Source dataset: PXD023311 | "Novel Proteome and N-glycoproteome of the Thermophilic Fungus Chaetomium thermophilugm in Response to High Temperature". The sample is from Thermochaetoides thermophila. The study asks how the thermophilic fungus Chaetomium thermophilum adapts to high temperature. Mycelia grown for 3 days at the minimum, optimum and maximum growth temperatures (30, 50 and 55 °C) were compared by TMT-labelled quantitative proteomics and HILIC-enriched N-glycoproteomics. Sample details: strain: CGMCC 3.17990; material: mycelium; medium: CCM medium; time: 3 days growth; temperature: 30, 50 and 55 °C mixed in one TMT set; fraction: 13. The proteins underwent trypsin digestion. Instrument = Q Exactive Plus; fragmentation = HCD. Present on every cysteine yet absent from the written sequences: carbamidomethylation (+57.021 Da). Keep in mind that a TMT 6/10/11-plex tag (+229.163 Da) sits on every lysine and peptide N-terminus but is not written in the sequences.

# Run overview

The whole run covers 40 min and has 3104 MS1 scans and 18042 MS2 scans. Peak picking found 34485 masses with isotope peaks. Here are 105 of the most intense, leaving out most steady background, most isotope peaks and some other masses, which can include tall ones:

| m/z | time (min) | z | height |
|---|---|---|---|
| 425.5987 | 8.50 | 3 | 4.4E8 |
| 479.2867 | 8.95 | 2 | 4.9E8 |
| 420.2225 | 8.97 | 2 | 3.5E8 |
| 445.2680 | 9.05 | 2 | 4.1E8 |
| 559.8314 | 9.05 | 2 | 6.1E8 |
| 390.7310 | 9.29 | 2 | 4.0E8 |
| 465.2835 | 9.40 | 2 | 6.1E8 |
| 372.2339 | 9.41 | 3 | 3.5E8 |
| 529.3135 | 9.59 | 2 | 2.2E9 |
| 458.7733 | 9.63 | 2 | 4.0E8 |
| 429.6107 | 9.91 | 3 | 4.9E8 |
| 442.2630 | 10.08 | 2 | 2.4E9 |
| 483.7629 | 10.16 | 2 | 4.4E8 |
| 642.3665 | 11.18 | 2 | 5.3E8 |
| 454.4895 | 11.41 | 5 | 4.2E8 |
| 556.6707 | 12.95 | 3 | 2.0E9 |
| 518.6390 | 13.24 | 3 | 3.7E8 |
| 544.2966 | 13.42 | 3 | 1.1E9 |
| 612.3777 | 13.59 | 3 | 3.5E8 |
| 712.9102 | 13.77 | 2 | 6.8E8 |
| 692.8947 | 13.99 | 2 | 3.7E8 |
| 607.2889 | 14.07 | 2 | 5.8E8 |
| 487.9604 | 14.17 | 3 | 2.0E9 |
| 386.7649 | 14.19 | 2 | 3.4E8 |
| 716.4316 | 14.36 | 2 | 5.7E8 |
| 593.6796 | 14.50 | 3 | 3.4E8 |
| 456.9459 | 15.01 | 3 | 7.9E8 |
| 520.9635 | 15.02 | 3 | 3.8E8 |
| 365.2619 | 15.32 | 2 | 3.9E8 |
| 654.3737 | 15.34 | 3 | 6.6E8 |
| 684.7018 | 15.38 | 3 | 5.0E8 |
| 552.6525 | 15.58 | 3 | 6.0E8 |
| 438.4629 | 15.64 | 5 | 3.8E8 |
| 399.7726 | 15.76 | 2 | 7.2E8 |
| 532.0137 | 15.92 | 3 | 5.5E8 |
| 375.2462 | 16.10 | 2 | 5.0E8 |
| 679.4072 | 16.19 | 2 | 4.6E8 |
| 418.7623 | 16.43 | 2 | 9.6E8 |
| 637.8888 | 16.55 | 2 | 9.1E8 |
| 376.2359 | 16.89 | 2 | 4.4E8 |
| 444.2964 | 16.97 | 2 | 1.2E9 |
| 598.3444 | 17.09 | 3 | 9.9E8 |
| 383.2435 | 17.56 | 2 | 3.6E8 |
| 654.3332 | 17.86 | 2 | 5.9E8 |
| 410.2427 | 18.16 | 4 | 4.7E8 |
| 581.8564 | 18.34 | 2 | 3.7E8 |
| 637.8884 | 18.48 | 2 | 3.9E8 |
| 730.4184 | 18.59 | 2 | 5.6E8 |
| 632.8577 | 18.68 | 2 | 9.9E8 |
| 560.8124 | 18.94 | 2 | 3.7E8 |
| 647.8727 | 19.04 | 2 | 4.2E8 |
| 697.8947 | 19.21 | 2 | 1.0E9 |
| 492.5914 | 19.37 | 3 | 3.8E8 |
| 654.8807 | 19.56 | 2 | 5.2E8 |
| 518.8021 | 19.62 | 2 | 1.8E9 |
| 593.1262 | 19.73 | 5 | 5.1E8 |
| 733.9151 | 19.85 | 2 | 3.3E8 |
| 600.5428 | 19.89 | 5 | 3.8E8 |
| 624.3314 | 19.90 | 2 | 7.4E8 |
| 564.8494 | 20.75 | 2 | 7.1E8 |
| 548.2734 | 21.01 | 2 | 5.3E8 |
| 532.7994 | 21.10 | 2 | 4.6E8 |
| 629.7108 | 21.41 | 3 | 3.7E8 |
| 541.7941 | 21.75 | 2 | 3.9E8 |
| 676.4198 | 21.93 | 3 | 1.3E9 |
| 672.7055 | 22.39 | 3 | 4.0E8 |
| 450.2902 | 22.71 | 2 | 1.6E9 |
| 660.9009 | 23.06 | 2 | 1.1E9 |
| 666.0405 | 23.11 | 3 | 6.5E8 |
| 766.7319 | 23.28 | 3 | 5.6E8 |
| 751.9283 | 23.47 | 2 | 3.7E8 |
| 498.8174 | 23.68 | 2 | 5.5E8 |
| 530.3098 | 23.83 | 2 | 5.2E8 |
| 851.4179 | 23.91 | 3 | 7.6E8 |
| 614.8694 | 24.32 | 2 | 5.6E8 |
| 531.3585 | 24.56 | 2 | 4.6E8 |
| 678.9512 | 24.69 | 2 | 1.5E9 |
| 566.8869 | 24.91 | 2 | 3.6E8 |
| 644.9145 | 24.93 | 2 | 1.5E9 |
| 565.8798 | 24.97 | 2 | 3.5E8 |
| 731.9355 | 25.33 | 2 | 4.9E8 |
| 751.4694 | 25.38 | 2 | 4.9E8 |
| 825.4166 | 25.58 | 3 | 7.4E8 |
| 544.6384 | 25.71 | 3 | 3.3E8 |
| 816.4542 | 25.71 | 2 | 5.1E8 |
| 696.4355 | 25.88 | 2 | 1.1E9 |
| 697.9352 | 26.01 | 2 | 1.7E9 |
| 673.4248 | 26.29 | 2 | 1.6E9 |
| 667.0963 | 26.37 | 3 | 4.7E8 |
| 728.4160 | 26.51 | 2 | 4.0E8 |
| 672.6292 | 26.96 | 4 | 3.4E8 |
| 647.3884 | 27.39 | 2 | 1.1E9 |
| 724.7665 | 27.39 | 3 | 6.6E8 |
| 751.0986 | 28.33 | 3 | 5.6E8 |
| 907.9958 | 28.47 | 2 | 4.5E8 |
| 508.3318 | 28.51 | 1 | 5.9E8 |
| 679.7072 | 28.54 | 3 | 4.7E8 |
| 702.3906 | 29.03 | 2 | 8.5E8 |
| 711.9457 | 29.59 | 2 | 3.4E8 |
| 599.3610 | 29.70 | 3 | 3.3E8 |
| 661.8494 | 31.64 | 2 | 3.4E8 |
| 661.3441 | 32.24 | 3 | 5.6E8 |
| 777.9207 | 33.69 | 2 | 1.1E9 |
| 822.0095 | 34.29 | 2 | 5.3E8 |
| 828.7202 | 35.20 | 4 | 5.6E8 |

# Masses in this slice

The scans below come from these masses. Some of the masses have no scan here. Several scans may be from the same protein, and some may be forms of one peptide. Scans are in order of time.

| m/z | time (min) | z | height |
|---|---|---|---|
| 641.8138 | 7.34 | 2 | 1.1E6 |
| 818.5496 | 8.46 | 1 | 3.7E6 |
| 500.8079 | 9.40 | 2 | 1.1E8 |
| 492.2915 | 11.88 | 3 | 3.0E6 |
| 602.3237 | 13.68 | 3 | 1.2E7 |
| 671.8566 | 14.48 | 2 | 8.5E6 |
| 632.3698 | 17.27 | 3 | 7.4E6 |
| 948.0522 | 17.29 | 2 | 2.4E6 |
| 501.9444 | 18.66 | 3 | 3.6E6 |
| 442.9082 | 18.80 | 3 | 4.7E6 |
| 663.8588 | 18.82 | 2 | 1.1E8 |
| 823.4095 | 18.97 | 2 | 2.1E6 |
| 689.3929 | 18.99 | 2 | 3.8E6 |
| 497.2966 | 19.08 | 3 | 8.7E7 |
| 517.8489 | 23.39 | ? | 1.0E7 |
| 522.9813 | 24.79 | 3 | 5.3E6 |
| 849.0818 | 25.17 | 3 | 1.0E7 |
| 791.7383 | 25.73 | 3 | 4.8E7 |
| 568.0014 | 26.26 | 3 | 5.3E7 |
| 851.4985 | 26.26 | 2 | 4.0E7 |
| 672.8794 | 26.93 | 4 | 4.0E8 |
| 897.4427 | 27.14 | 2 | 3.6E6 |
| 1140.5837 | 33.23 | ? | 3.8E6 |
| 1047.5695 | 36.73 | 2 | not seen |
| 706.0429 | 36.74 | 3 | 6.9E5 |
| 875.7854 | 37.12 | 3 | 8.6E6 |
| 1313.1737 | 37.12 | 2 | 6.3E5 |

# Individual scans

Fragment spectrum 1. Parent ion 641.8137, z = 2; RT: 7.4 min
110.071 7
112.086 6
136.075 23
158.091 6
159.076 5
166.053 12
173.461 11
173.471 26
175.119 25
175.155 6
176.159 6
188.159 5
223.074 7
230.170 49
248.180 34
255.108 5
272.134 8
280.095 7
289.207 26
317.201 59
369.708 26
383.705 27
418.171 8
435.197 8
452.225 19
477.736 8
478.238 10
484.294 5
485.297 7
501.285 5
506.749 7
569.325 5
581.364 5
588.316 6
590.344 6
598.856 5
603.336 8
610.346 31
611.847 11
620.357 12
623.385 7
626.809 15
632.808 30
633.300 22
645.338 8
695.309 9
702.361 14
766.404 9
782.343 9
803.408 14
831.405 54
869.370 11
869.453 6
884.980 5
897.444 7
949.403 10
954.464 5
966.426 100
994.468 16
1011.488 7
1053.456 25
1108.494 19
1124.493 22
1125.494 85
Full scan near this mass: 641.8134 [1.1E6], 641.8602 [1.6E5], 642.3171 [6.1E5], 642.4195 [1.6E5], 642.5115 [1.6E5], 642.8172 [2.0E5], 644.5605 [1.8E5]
Leading candidate: SPSSGGEYNR (prob. 99%)
Source protein: Alpha-L-arabinofuranosidase (CTHT_0034750, G0S6F6, Chaetomium thermophilum)
Ion assignments: 966.426 -> y9, 317.201 -> b1, 831.405 -> b7, 230.170 -> intact tag, 632.808 -> precursor-H2O++, 289.207 -> a1, 175.119 -> y1, 136.075 -> immonium Y, 633.300 -> precursor-NH3++, 452.225 -> y3, 1108.494 -> b9, 994.468 -> b8, 702.361 -> b6, 803.408 -> a7, 869.370 -> y8, 949.403 -> y9-NH3, 695.309 -> y6, 782.343 -> y7, 435.197 -> y8++, 645.338 -> b5, 272.134 -> y2-NH3, 588.316 -> b4, 112.086 -> immonium R-NH3, 158.091 -> y1-NH3, 501.285 -> b3

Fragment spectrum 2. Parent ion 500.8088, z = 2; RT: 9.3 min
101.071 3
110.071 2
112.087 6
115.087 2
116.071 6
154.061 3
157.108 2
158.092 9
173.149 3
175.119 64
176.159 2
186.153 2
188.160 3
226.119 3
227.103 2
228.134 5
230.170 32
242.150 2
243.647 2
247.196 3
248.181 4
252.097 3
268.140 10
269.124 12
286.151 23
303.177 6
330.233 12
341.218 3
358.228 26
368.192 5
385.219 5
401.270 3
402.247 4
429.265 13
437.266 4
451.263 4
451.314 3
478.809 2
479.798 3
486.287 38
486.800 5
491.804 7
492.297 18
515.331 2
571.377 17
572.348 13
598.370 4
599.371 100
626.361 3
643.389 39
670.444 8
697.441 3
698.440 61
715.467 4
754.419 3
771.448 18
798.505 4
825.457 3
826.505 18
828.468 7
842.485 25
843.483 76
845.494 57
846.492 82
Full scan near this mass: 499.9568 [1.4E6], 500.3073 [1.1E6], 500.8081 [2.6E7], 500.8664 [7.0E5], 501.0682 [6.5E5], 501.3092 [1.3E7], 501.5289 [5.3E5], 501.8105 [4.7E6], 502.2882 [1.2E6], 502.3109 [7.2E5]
Leading candidate: QAGLVQR (prob. 99%)
Source protein: Vacuolar proton pump subunit B (CTHT_0005300, G0RY39, Chaetomium thermophilum)
Ion assignments: 599.371 -> b4, 175.119 -> y1, 698.440 -> b5, 643.389 -> y6, 486.287 -> b3, 230.170 -> intact tag, 358.228 -> b1, 286.151 -> y2-NH3, 826.505 -> b6, 492.297 -> precursor-NH3++, 571.377 -> a4, 572.348 -> y5, 429.265 -> b2, 330.233 -> a1, 158.092 -> y1-NH3, 670.444 -> a5, 491.804 -> precursor-H2O++, 303.177 -> y2, 112.087 -> immonium R-NH3, 385.219 -> y3-NH3, 228.134 -> int(VQ), 798.505 -> a6, 402.247 -> y3, 626.361 -> y6-NH3, 101.071 -> immonium Q, 401.270 -> a2, 341.218 -> int(LVQ), 515.331 -> y4, 242.150 -> int(AGL), 157.108 -> y1-H2O

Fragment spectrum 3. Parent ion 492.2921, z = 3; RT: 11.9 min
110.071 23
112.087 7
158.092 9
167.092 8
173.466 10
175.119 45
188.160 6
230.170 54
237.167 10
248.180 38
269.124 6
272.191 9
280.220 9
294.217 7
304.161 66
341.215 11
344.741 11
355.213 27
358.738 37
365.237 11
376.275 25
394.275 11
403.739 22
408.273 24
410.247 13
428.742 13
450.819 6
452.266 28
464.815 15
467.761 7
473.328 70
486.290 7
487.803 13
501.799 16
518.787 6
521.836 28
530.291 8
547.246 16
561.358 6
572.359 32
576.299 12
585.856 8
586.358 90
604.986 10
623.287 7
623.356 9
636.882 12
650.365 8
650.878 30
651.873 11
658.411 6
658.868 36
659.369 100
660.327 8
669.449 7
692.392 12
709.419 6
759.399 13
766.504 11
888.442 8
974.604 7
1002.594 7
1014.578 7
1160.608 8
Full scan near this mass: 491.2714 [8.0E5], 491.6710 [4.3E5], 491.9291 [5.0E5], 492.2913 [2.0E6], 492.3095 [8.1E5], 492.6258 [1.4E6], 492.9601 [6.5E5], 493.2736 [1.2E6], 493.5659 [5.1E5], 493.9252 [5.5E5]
Leading candidate: KEVLGGEER (prob. 99%)
Source protein: Putative pyridoxal phosphate binding protein (CTHT_0064590, G0SG06, Chaetomium thermophilum)
Ion assignments: 586.358 -> b7++, 304.161 -> y2, 230.170 -> intact tag, 175.119 -> y1, 358.738 -> b2++, 650.878 -> b8++, 521.836 -> b6++, 408.273 -> b3++, 547.246 -> y5, 464.815 -> b4++, 759.399 -> y7, 158.092 -> y1-NH3, 660.327 -> y6, 888.442 -> y8, 294.217 -> b1++, 486.290 -> precursor-H2O+++, 112.087 -> immonium R-NH3

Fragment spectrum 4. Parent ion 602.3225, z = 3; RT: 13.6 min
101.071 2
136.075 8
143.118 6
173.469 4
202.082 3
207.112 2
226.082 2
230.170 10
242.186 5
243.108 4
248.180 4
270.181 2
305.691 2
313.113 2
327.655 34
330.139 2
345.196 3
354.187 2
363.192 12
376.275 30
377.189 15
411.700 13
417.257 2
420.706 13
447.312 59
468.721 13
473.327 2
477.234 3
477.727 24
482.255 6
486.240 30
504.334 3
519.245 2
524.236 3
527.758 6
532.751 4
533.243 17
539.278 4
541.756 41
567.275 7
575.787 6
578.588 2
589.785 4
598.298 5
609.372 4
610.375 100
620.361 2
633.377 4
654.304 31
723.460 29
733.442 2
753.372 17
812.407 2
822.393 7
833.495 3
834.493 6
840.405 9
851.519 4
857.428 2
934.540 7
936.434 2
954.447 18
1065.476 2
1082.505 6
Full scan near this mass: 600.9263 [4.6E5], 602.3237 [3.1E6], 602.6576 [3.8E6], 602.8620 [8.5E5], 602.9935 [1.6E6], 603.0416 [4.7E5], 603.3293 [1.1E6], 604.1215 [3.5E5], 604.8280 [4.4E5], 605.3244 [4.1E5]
Leading candidate: DHGDVSNQLYAK (prob. 99%)
Source protein: Vacuolar proton pump subunit B (CTHT_0005300, G0RY39, Chaetomium thermophilum)
Ion assignments: 610.375 -> y3, 447.312 -> y2, 541.756 -> b8++, 327.655 -> b4++, 654.304 -> b4, 376.275 -> y1, 723.460 -> y4, 477.727 -> b7++, 954.447 -> b7, 533.243 -> b8-NH3++, 753.372 -> b5, 377.189 -> b5++, 411.700 -> b6-H2O++, 468.721 -> b7-H2O++, 420.706 -> b6++, 230.170 -> intact tag, 840.405 -> b6, 136.075 -> immonium Y, 822.393 -> b6-H2O, 482.255 -> b2, 834.493 -> y5-NH3, 1082.505 -> b8, 598.298 -> b9++, 851.519 -> y5, 243.108 -> int(NQ), 532.751 -> b8-H2O++, 589.785 -> b9-NH3++, 539.278 -> b3, 345.196 -> b1, 202.082 -> int(SN), 330.139 -> int(SNQ), 936.434 -> b7-H2O, 1065.476 -> b8-NH3, 305.691 -> y3++, 101.071 -> immonium Q, 812.407 -> a6

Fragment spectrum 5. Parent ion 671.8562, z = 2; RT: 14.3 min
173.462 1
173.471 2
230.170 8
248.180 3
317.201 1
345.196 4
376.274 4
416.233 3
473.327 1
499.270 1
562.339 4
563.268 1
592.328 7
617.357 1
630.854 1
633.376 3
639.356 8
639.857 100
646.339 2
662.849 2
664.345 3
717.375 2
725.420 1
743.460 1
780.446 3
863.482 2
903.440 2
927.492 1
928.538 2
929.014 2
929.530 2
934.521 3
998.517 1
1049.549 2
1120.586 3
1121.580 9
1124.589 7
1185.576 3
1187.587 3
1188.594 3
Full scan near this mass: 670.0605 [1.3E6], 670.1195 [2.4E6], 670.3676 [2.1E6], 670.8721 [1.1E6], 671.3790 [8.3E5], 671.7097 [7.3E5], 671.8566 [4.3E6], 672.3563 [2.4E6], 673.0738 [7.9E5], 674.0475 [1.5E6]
Leading candidate: DAM[+15.9949]FAGEK (prob. 90%)
Source protein: Glucose-6-phosphate isomerase (CTHT_0035120, G0S6P5, Chaetomium thermophilum)
Ion assignments: 639.857 -> precursor-CH4SO++, 230.170 -> intact tag, 345.196 -> b1, 376.274 -> y1, 562.339 -> y3, 934.521 -> y7-CH4SO, 416.233 -> b2, 780.446 -> y5, 633.376 -> y4, 863.482 -> y6-CH4SO, 903.440 -> b7-CH4SO, 717.375 -> b5-CH4SO, 662.849 -> precursor-H2O++, 646.339 -> b4-CH4SO, 499.270 -> b3-CH4SO, 317.201 -> a1, 998.517 -> y7, 563.268 -> b3

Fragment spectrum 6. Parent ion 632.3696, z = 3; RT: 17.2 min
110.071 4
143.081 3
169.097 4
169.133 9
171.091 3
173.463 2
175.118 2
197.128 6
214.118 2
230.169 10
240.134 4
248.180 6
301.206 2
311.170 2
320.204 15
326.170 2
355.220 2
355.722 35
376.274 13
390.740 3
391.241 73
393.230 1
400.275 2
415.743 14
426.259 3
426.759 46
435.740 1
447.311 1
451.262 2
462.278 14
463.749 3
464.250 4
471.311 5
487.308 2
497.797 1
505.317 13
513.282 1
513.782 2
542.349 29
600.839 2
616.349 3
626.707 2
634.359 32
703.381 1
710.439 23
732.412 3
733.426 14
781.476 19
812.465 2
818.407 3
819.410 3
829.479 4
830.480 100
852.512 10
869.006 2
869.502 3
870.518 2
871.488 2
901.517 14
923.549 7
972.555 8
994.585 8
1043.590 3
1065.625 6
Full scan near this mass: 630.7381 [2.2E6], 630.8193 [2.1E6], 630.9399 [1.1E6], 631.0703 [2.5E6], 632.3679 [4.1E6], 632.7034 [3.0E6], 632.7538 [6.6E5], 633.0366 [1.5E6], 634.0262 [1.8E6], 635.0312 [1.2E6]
Leading candidate: AVAAPAAAAAAPVEEK (prob. 99%)
Source protein: 60S acidic ribosomal protein P0 (CTHT_0067070, G0SGP3, Chaetomium thermophilum)
Ion assignments: 830.480 -> y5, 634.359 -> y3, 542.349 -> b4, 710.439 -> b6, 781.476 -> b7, 415.743 -> y5++, 733.426 -> y4, 901.517 -> y6, 376.274 -> y1, 505.317 -> y2, 852.512 -> b8, 230.169 -> intact tag, 169.133 -> int(PV-CO), 994.585 -> b10, 972.555 -> y7, 923.549 -> b9, 197.128 -> int(PV), 1065.625 -> b11, 471.311 -> b3, 240.134 -> int(AAP), 169.097 -> int(AP), 616.349 -> y3-H2O, 143.081 -> int(AA), 1043.590 -> y8, 214.118 -> int(AAA), 326.170 -> int(PVE), 487.308 -> y2-H2O, 311.170 -> int(AAPA), 400.275 -> b2, 513.782 -> y8-NH3++, 812.465 -> y5-H2O, 451.262 -> y6++, 301.206 -> b1

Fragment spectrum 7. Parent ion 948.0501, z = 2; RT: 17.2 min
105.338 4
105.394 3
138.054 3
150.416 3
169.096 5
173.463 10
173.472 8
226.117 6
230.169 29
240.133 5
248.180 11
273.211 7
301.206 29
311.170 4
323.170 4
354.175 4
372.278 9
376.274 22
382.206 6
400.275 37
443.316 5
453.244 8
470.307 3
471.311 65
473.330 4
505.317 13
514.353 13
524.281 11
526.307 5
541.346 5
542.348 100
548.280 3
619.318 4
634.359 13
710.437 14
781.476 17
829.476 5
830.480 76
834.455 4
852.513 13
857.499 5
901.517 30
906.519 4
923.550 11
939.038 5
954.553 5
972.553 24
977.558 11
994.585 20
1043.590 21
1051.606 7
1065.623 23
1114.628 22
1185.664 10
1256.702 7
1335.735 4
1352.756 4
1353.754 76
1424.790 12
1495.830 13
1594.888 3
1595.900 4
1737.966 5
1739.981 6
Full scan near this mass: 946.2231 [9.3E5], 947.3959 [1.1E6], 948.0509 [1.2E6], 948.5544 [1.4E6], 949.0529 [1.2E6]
Same neutral mass as scan 6, at another charge and at about the same time. Shared peaks include scan 6's b11, y1, y2, y3, y5, y6, y7 and y8.
Leading candidate: AVAAPAAAAAAPVEEK (prob. 99%)
Source protein: 60S acidic ribosomal protein P0 (CTHT_0067070, G0SGP3, Chaetomium thermophilum)
Ion assignments: 542.348 -> b4, 830.480 -> y5, 1353.754 -> y12, 471.311 -> b3, 400.275 -> b2, 901.517 -> y6, 230.169 -> intact tag, 301.206 -> b1, 972.553 -> y7, 1065.623 -> b11, 1114.628 -> y9, 376.274 -> y1, 1043.590 -> y8, 994.585 -> b10, 781.476 -> b7, 710.437 -> b6, 852.513 -> b8, 505.317 -> y2, 634.359 -> y3, 514.353 -> a4, 1495.830 -> y14, 1424.790 -> y13, 923.550 -> b9, 1185.664 -> y10, 372.278 -> a2, 453.244 -> int(PAAAAA), 1256.702 -> y11, 273.211 -> a1, 382.206 -> int(PAAAA), 240.133 -> int(AAP), 443.316 -> a3, 169.096 -> int(AP), 939.038 -> precursor-H2O++, 1335.735 -> y12-H2O, 311.170 -> int(AAPA), 1595.900 -> y15 iso1, 1594.888 -> y15

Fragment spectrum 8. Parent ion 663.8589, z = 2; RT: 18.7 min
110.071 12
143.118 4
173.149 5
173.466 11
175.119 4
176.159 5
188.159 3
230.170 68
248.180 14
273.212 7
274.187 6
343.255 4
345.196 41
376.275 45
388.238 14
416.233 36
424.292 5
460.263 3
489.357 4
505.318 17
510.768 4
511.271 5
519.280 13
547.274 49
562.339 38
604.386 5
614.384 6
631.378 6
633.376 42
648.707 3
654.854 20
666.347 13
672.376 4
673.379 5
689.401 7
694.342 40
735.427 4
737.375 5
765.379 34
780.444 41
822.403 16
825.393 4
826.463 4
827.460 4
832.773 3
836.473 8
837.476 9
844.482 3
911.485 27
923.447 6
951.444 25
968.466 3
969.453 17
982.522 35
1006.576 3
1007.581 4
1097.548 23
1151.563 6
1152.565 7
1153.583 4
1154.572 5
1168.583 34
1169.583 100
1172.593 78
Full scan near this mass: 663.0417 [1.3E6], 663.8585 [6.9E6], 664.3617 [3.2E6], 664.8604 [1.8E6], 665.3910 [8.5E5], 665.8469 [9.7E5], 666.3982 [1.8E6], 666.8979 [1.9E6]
Against scan 5, this peptide measures about 15.99 Da lighter. Shared peaks include scan 5's b1, b2, y1, y3, y4 and y5. Moved by the same mass: scan 5's b3 to 547.274, y7 to 982.522.
Leading candidate: DAMFAGEK (prob. 99%)
Source protein: Glucose-6-phosphate isomerase (CTHT_0035120, G0S6P5, Chaetomium thermophilum)
Ion assignments: 230.170 -> intact tag, 547.274 -> b3, 376.275 -> y1, 633.376 -> y4, 345.196 -> b1, 780.444 -> y5, 694.342 -> b4, 562.339 -> y3, 416.233 -> b2, 982.522 -> y7, 765.379 -> b5, 911.485 -> y6, 951.444 -> b7, 654.854 -> precursor-H2O++, 505.318 -> y2, 822.403 -> b6, 388.238 -> a2, 666.347 -> a4, 519.280 -> a3, 923.447 -> a7

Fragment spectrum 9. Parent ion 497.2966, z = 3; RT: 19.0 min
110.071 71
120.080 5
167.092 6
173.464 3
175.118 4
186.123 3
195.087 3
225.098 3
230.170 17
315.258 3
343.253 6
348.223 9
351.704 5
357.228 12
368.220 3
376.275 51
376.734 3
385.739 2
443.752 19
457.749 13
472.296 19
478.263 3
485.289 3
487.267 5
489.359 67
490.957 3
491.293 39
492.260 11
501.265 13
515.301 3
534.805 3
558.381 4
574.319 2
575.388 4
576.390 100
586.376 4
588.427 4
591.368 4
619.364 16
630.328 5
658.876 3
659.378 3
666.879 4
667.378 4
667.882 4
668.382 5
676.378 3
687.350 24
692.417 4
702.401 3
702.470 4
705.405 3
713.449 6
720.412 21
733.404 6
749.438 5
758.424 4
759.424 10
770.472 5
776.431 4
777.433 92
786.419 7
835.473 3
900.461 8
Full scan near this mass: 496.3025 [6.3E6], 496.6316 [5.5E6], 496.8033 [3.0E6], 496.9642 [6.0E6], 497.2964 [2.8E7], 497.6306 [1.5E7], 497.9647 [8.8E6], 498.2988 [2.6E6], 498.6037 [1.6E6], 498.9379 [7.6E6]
Leading candidate: IEFTGHSLK (prob. 99%)
Source protein: Vacuolar proton pump subunit B (CTHT_0005300, G0RY39, Chaetomium thermophilum)
Ion assignments: 576.390 -> y3, 777.433 -> b5, 110.071 -> immonium H, 489.359 -> y2, 376.275 -> y1, 491.293 -> precursor-H2O+++, 720.412 -> b4, 472.296 -> b2, 230.170 -> intact tag, 619.364 -> b3, 457.749 -> b6++, 501.265 -> b7++, 357.228 -> y4++, 492.260 -> b7-H2O++, 759.424 -> b5-H2O, 348.223 -> y4-H2O++, 167.092 -> int(GH-CO), 343.253 -> b1, 713.449 -> y4, 120.080 -> immonium F, 770.472 -> y5, 749.438 -> a5, 692.417 -> a4, 558.381 -> y3-H2O, 591.368 -> a3, 195.087 -> int(GH), 315.258 -> a1, 225.098 -> int(HS), 376.734 -> y5-H2O++, 702.401 -> b4-H2O, 574.319 -> y8++, 385.739 -> y5++

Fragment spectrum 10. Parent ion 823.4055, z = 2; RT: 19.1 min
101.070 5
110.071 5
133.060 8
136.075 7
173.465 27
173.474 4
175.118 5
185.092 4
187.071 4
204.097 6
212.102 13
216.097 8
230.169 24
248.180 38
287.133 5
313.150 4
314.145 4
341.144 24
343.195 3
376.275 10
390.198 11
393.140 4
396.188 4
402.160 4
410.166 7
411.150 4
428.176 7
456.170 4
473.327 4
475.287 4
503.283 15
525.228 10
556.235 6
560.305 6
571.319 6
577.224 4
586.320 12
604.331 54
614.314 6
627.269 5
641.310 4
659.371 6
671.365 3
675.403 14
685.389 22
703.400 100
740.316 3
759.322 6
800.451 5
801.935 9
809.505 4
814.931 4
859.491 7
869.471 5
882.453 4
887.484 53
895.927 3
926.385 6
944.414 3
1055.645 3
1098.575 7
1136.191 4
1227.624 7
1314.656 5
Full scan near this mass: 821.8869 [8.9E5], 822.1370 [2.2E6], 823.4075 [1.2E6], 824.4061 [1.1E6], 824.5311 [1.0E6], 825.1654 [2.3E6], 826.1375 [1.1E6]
Leading candidate: CITVPSPNESQAN (prob. 99%)
Source protein: Uncharacterized protein (CTHT_0053570, G0SDZ7, Chaetomium thermophilum)
Ion assignments: 703.400 -> b4, 604.331 -> b3, 887.484 -> b6, 230.169 -> intact tag, 341.144 -> int(PNE), 685.389 -> b4-H2O, 503.283 -> b2, 675.403 -> a4, 212.102 -> int(PN), 586.320 -> b3-H2O, 390.198 -> b1, 525.228 -> int(PSPNE), 133.060 -> y1, 216.097 -> int(SQ), 428.176 -> int(SPNE), 1098.575 -> b8, 1227.624 -> b9, 859.491 -> a6, 759.322 -> y7, 556.235 -> int(PNESQ), 204.097 -> y2, 926.385 -> y9-NH3, 869.471 -> b6-H2O, 287.133 -> int(SQA), 800.451 -> b5, 627.269 -> int(PNESQA), 101.070 -> immonium Q, 1314.656 -> b10, 314.145 -> y3-H2O, 475.287 -> a2, 185.092 -> int(PS), 396.188 -> int(PSPN), 402.160 -> y4-NH3, 187.071 -> y2-NH3

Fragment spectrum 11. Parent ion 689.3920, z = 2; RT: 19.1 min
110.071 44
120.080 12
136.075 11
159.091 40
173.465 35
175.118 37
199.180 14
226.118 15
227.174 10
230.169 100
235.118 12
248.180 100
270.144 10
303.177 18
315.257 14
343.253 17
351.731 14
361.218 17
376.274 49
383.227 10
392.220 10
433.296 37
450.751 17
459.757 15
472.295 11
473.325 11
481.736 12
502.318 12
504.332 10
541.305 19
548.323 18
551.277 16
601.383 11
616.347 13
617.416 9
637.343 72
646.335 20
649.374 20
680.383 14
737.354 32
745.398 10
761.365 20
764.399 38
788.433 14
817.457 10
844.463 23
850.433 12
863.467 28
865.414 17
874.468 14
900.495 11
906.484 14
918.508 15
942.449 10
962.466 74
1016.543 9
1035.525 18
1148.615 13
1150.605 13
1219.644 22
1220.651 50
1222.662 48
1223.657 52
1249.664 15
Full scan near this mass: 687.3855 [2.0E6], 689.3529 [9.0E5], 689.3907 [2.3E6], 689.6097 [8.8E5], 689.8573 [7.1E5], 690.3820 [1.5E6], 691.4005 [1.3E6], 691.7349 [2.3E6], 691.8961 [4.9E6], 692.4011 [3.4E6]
Leading candidate: LECELQK (prob. 90%)
Source protein: Apurinic-apyrimidinic endonuclease 1 (CTHT_0067280, G0SGR4, Chaetomium thermophilum)
Ion assignments: 230.169 -> intact tag, 376.274 -> y1, 761.365 -> b4, 1035.525 -> y6, 343.253 -> b1, 315.257 -> a1, 906.484 -> y5, 680.383 -> precursor-H2O++, 472.295 -> b2, 504.332 -> y2, 617.416 -> y3

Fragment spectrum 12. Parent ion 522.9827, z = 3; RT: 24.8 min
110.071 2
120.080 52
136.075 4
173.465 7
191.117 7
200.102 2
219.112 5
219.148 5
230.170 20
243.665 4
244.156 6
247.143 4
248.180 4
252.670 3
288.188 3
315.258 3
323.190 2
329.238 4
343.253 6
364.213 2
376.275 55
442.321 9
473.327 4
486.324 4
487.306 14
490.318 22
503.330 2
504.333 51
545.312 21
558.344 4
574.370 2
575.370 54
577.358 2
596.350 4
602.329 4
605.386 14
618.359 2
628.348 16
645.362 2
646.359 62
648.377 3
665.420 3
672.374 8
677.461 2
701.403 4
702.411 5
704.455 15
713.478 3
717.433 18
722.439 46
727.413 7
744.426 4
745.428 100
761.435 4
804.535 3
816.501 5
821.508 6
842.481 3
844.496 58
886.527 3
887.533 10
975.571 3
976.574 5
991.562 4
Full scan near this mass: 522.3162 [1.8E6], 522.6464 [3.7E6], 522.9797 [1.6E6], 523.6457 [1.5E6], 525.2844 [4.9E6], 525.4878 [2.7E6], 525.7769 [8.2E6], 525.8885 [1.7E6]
Leading candidate: no peptide assigned
Some peaks fit a peptide that may have been co-isolated: LSDTVVFAQK [z=3] - 376.275 -> y1, 504.333 -> y2, 545.312 -> b3, 575.370 -> y3, 646.359 -> b4, 722.439 -> y4, 745.428 -> b5, 821.508 -> y5, 844.496 -> b6, 991.562 -> b7

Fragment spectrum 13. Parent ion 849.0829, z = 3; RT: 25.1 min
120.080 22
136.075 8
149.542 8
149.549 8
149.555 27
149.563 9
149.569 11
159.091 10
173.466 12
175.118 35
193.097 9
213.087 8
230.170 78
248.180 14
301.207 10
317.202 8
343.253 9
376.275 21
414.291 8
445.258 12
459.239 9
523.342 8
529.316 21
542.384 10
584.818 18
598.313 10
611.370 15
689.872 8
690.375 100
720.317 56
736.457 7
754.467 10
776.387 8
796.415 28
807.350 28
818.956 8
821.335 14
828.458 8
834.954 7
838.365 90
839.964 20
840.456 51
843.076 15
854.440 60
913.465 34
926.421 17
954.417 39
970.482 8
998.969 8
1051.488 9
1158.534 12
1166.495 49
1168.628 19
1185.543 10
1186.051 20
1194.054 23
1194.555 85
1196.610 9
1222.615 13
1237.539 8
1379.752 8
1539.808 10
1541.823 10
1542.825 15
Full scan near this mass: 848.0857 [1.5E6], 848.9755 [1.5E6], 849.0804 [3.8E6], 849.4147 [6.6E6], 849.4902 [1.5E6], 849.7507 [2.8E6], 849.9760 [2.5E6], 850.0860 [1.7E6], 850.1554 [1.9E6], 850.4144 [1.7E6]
Leading candidate: SQCDSFPDALKPGCYWR (prob. 99%)
Source protein: Cellulase (CTHT_0045500, G0S9D9, Chaetomium thermophilum)
Ion assignments: 690.375 -> y9++, 838.365 -> y6, 230.170 -> intact tag, 854.440 -> b11++, 720.317 -> b4, 1166.495 -> b8, 954.417 -> b6, 175.118 -> y1, 913.465 -> y13++, 796.415 -> y11++, 807.350 -> b5, 120.080 -> immonium F, 926.421 -> a6, 843.076 -> precursor-H2O+++, 821.335 -> y6-NH3, 445.258 -> b2, 598.313 -> y7++, 159.091 -> immonium W, 754.467 -> int(PDALK), 542.384 -> int(ALK), 136.075 -> immonium Y, 213.087 -> int(PD), 1237.539 -> b9, 317.202 -> b1, 1379.752 -> y9

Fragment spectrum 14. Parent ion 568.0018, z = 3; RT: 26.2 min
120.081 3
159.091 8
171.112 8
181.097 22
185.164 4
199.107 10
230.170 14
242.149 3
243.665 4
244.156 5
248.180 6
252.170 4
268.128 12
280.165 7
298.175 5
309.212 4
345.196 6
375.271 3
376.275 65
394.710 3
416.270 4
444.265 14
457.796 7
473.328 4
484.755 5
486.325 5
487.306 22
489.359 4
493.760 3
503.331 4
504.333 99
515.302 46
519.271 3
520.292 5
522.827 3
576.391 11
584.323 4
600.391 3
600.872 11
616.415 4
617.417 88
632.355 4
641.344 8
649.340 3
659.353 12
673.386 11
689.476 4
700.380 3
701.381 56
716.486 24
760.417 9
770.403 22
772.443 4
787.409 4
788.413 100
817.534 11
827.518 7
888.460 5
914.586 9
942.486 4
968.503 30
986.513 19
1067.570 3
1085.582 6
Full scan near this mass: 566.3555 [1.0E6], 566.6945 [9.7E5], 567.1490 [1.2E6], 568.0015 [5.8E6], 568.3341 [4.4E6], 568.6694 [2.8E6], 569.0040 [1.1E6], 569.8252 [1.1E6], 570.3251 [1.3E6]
Leading candidate: DVAWSPTVLQK (prob. 99%)
Source protein: Protein transport protein SEC13 (SEC13, G0SA60, Chaetomium thermophilum)
Ion assignments: 788.413 -> b5, 504.333 -> y2, 617.417 -> y3, 376.275 -> y1, 701.381 -> b4, 515.302 -> b3, 968.503 -> b7-H2O, 716.486 -> y4, 770.403 -> b5-H2O, 181.097 -> int(PT-H2O), 487.306 -> a3, 986.513 -> b7, 230.170 -> intact tag, 444.265 -> b2, 673.386 -> a4, 817.534 -> y5, 199.107 -> int(PT), 760.417 -> a5, 914.586 -> y6, 171.112 -> int(VA), 159.091 -> immonium W, 457.796 -> y6++, 280.165 -> int(PTV-H2O), 1085.582 -> b8, 345.196 -> b1, 298.175 -> int(PTV), 486.325 -> y2-H2O, 244.156 -> y2-NH3++, 309.212 -> y3++, 416.270 -> a2, 1067.570 -> b8-H2O, 600.391 -> y3-NH3, 242.149 -> int(LQ)

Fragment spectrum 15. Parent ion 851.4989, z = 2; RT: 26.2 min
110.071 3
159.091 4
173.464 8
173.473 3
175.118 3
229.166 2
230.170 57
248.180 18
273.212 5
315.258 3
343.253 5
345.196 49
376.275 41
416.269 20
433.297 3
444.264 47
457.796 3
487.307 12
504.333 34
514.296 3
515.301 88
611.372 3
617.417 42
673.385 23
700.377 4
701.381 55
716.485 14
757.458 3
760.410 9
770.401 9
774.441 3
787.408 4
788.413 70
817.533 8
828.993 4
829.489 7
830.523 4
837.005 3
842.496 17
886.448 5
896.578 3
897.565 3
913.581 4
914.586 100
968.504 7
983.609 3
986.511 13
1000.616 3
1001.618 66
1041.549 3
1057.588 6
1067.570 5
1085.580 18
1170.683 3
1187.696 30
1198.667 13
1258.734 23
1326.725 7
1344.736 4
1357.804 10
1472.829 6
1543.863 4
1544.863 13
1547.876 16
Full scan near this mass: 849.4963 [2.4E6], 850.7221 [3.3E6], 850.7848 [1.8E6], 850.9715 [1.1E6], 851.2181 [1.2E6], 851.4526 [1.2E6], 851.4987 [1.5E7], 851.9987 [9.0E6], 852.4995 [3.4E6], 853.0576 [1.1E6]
The same neutral mass as scan 14, at another charge and at about the same time. Shared peaks include that scan's b8, y1, y2, y3, y4, y5, y6 and y6++.
Leading candidate: DVAWSPTVLQK (prob. 99%)
Source protein: Protein transport protein SEC13 (SEC13, G0SA60, Chaetomium thermophilum)
Ion assignments: 914.586 -> y6, 515.301 -> b3, 788.413 -> b5, 1001.618 -> y7, 230.170 -> intact tag, 701.381 -> b4, 345.196 -> b1, 444.264 -> b2, 617.417 -> y3, 376.275 -> y1, 504.333 -> y2, 1187.696 -> y8, 673.385 -> a4, 1258.734 -> y9, 416.269 -> a2, 1085.580 -> b8, 842.496 -> precursor-H2O++, 716.485 -> y4, 1198.667 -> b9, 986.511 -> b7, 487.307 -> a3, 1357.804 -> y10, 770.401 -> b5-H2O, 817.533 -> y5, 1326.725 -> b10, 968.504 -> b7-H2O, 1057.588 -> a8, 1067.570 -> b8-H2O, 159.091 -> immonium W, 896.578 -> y6-H2O, 897.565 -> y6-NH3, 983.609 -> y7-H2O, 457.796 -> y6++

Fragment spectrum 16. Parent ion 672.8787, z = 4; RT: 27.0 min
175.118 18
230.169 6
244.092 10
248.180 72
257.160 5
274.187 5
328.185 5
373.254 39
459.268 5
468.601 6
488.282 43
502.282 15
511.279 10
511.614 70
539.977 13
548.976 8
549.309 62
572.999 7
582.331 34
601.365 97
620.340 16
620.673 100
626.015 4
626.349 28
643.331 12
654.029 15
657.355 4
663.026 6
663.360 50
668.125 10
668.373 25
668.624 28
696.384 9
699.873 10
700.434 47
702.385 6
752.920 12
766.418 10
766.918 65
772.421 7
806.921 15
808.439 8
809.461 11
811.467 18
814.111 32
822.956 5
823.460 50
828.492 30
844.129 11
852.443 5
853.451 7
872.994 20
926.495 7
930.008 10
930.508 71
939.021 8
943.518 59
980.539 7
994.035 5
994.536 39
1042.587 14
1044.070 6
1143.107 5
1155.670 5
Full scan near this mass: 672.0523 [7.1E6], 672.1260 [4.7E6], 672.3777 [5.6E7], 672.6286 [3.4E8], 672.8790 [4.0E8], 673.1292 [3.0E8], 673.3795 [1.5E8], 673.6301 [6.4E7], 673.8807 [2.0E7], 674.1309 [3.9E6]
Leading candidate: no confident match

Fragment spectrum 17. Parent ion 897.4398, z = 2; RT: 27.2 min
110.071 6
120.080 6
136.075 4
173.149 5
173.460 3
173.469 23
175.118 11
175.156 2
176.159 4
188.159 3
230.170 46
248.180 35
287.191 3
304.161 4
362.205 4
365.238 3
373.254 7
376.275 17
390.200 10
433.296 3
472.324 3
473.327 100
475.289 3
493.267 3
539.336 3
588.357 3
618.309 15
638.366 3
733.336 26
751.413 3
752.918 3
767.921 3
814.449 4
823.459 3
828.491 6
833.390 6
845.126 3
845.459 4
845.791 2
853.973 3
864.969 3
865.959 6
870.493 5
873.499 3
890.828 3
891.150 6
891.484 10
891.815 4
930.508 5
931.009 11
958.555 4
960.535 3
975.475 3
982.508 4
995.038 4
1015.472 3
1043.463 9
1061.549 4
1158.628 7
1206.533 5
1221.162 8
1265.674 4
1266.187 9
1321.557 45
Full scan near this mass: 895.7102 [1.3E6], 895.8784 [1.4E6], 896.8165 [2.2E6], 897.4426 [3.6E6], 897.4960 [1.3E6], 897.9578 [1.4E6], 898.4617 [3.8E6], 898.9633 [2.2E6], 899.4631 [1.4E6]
Leading candidate: CIN[+0.9840]DYFYDPK (prob. 95%)
Source protein: Uncharacterized protein (CTHT_0053570, G0SDZ7, Chaetomium thermophilum)
Ion assignments: 473.327 -> y2, 230.170 -> intact tag, 1321.557 -> b8, 733.336 -> b4, 376.275 -> y1, 618.309 -> b3, 390.200 -> b1, 1043.463 -> b6, 120.080 -> immonium F, 1206.533 -> b7, 136.075 -> immonium Y, 1061.549 -> y6, 362.205 -> a1, 588.357 -> y3, 1015.472 -> a6, 751.413 -> y4, 475.289 -> a2

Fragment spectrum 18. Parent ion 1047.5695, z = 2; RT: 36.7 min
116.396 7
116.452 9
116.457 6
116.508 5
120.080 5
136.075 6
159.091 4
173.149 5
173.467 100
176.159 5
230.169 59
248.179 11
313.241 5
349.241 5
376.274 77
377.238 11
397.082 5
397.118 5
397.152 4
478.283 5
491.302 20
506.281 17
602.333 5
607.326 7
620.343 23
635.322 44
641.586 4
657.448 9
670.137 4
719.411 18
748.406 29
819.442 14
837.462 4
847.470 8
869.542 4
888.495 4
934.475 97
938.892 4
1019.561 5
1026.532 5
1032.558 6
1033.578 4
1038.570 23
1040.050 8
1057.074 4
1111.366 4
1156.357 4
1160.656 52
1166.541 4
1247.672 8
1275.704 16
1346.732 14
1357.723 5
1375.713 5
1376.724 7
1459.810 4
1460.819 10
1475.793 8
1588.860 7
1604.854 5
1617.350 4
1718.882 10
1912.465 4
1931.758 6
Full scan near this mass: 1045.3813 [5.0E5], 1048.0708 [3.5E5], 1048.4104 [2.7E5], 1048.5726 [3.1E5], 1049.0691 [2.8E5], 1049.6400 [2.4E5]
Leading candidate: FEELADIISQVEDK (prob. 99%)
Source protein: Apurinic-apyrimidinic endonuclease 1 (CTHT_0067280, G0SGR4, Chaetomium thermophilum)
Ion assignments: 934.475 -> b6, 376.274 -> y1, 230.169 -> intact tag, 635.322 -> b3, 748.406 -> b4, 620.343 -> y3, 1038.570 -> precursor-H2O++, 491.302 -> y2, 719.411 -> y4, 506.281 -> b2, 1275.704 -> y9, 1346.732 -> y10, 819.442 -> b5, 377.238 -> b1, 847.470 -> y5, 1247.672 -> b9, 1588.860 -> y12, 607.326 -> a3, 120.080 -> immonium F, 1357.723 -> b10-H2O, 349.241 -> a1, 478.283 -> a2, 602.333 -> y3-H2O, 1459.810 -> y11

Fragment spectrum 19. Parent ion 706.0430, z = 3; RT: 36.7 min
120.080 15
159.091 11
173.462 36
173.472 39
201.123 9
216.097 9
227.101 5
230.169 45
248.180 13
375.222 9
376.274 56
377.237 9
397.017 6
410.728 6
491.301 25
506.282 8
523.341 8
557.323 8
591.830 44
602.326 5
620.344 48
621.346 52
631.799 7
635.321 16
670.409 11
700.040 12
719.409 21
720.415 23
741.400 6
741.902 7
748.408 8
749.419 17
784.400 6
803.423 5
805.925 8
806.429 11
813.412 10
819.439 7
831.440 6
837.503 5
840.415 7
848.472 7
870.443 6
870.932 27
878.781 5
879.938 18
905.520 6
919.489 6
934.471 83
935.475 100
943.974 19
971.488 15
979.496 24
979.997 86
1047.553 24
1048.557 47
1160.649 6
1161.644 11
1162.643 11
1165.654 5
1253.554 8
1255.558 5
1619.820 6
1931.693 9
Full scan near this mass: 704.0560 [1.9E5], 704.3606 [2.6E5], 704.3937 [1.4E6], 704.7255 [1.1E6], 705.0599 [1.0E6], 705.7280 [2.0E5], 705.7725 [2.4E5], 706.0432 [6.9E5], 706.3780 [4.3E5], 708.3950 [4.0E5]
Leading candidate: unknown

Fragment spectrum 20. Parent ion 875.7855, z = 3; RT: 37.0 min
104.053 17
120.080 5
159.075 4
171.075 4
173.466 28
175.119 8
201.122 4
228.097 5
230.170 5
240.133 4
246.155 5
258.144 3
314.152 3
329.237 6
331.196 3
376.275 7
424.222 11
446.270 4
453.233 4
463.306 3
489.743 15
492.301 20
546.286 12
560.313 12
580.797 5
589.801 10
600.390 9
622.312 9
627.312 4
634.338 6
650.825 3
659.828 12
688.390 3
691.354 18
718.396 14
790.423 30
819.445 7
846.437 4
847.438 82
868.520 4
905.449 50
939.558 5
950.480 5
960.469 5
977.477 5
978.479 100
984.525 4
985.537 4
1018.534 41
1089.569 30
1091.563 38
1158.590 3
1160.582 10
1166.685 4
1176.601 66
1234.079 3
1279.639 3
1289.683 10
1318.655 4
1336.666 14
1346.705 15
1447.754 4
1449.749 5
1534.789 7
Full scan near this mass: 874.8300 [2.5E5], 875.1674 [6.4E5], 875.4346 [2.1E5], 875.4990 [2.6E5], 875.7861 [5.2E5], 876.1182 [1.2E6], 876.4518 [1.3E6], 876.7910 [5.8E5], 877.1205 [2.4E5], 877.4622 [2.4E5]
Leading candidate: VYPEEMISTGISAIDVMNSIAR (prob. 99%)
Source protein: Vacuolar proton pump subunit B (CTHT_0005300, G0RY39, Chaetomium thermophilum)
Ion assignments: 978.479 -> b6, 847.438 -> b5, 1176.601 -> y11, 905.449 -> y8, 1018.534 -> y9, 1091.563 -> b7, 1089.569 -> y10, 790.423 -> y7, 492.301 -> b2, 691.354 -> y6, 104.053 -> immonium M, 1346.705 -> y13, 1336.666 -> b10, 718.396 -> b4, 560.313 -> y5, 1160.582 -> b8-H2O, 1289.683 -> y12, 175.119 -> y1, 1534.789 -> y15, 819.445 -> a5, 329.237 -> b1, 230.170 -> intact tag, 246.155 -> y2, 950.480 -> a6, 1449.749 -> b11, 960.469 -> b6-H2O, 446.270 -> y4, 201.122 -> int(IS), 1447.754 -> y14, 1318.655 -> b10-H2O, 159.075 -> int(TG), 240.133 -> int(GIS-H2O), 1158.590 -> y11-H2O, 1279.639 -> b9, 258.144 -> int(GIS)

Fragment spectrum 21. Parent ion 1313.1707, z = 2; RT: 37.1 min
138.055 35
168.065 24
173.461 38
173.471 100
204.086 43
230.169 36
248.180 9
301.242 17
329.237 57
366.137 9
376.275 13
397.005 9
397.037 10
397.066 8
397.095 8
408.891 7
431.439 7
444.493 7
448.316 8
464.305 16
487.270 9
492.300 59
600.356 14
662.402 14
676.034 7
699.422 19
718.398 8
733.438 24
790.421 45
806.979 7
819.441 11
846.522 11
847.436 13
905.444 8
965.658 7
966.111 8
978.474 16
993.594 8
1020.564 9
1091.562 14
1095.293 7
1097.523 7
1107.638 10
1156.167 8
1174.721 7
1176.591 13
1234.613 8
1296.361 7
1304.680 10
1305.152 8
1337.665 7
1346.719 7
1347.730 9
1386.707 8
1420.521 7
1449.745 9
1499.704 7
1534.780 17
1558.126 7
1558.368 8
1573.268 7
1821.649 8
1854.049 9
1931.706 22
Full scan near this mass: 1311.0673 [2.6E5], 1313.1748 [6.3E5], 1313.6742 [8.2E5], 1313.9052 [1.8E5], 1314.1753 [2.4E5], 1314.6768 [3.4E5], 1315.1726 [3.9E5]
The same neutral mass as scan 20, in a different charge state and at about the same time. Recurring here: that scan's b6, b7, b11, y7, y8, y11, y13 and y15.
Leading candidate: VYPEEMISTGISAIDVMNSIAR (prob. 90%)
Source protein: Vacuolar proton pump subunit B (CTHT_0005300, G0RY39, Chaetomium thermophilum)
Ion assignments: 492.300 -> b2, 329.237 -> b1, 790.421 -> y7, 230.169 -> intact tag, 301.242 -> a1, 1534.780 -> y15, 464.305 -> a2, 978.474 -> b6, 1091.562 -> b7, 1176.591 -> y11, 847.436 -> b5, 819.441 -> a5, 1347.730 -> y13 iso1, 1449.745 -> b11, 718.398 -> b4, 905.444 -> y8, 1346.719 -> y13

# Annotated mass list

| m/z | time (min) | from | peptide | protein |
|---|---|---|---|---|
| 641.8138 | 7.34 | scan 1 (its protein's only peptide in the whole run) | SPSSGGEYNR | Alpha-L-arabinofuranosidase (G0S6F6) (rests on one peptide) |
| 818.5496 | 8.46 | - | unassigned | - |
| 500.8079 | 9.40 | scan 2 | QAGLVQR | Vacuolar proton pump subunit B (G0RY39) |
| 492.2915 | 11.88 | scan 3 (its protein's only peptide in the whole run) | KEVLGGEER | Putative pyridoxal phosphate binding protein (G0SG06) (rests on one peptide) |
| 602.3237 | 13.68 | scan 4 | DHGDVSNQLYAK | Vacuolar proton pump subunit B (G0RY39) |
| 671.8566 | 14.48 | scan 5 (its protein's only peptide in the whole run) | DAM[+15.9949]FAGEK | Glucose-6-phosphate isomerase (G0S6P5) (rests on one peptide) |
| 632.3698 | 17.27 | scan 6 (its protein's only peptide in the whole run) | AVAAPAAAAAAPVEEK | 60S acidic ribosomal protein P0 (G0SGP3) (rests on one peptide) |
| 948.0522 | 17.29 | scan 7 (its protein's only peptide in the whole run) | AVAAPAAAAAAPVEEK | 60S acidic ribosomal protein P0 (G0SGP3) (rests on one peptide) |
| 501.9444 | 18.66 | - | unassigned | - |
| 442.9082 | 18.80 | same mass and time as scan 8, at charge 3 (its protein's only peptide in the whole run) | DAMFAGEK | Glucose-6-phosphate isomerase (G0S6P5) (rests on one peptide) |
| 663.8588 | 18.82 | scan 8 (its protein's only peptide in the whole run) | DAMFAGEK | Glucose-6-phosphate isomerase (G0S6P5) (rests on one peptide) |
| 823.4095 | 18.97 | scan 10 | CITVPSPNESQAN | Uncharacterized protein (G0SDZ7) |
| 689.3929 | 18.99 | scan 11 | LECELQK | Apurinic-apyrimidinic endonuclease 1 (G0SGR4) |
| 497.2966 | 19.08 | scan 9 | IEFTGHSLK | Vacuolar proton pump subunit B (G0RY39) |
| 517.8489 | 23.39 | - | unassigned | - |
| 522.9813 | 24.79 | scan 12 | unassigned | - |
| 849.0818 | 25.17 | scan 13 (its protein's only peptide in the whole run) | SQCDSFPDALKPGCYWR | Cellulase (G0S9D9) (rests on one peptide) |
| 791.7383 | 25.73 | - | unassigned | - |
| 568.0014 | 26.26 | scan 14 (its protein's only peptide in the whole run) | DVAWSPTVLQK | SEC13 (rests on one peptide) |
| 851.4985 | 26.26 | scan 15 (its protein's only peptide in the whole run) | DVAWSPTVLQK | SEC13 (rests on one peptide) |
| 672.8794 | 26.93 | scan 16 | unassigned | - |
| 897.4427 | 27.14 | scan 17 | CIN[+0.9840]DYFYDPK | Uncharacterized protein (G0SDZ7) |
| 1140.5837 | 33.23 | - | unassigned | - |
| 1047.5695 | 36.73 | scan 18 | FEELADIISQVEDK | Apurinic-apyrimidinic endonuclease 1 (G0SGR4) |
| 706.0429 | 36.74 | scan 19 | unassigned | - |
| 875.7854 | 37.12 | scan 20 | VYPEEMISTGISAIDVMNSIAR | Vacuolar proton pump subunit B (G0RY39) |
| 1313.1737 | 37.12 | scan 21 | VYPEEMISTGISAIDVMNSIAR | Vacuolar proton pump subunit B (G0RY39) |

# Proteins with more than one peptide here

- Scans 2, 4, 9, 20 and 21: 4 peptides of Vacuolar proton pump subunit B (CTHT_0005300, G0RY39, Chaetomium thermophilum). These scans cover residues 83-91, 135-156, 180-186 and 389-400 of its 510 residues.
- Scans 10 and 17: 2 peptides of Uncharacterized protein (CTHT_0053570, G0SDZ7, Chaetomium thermophilum). These scans cover residues 54-66 and 95-104 of its 195 residues.
- Scans 11 and 18: 2 peptides of Apurinic-apyrimidinic endonuclease 1 (CTHT_0067280, G0SGR4, Chaetomium thermophilum). These scans cover residues 271-284 and 416-422 of its 469 residues.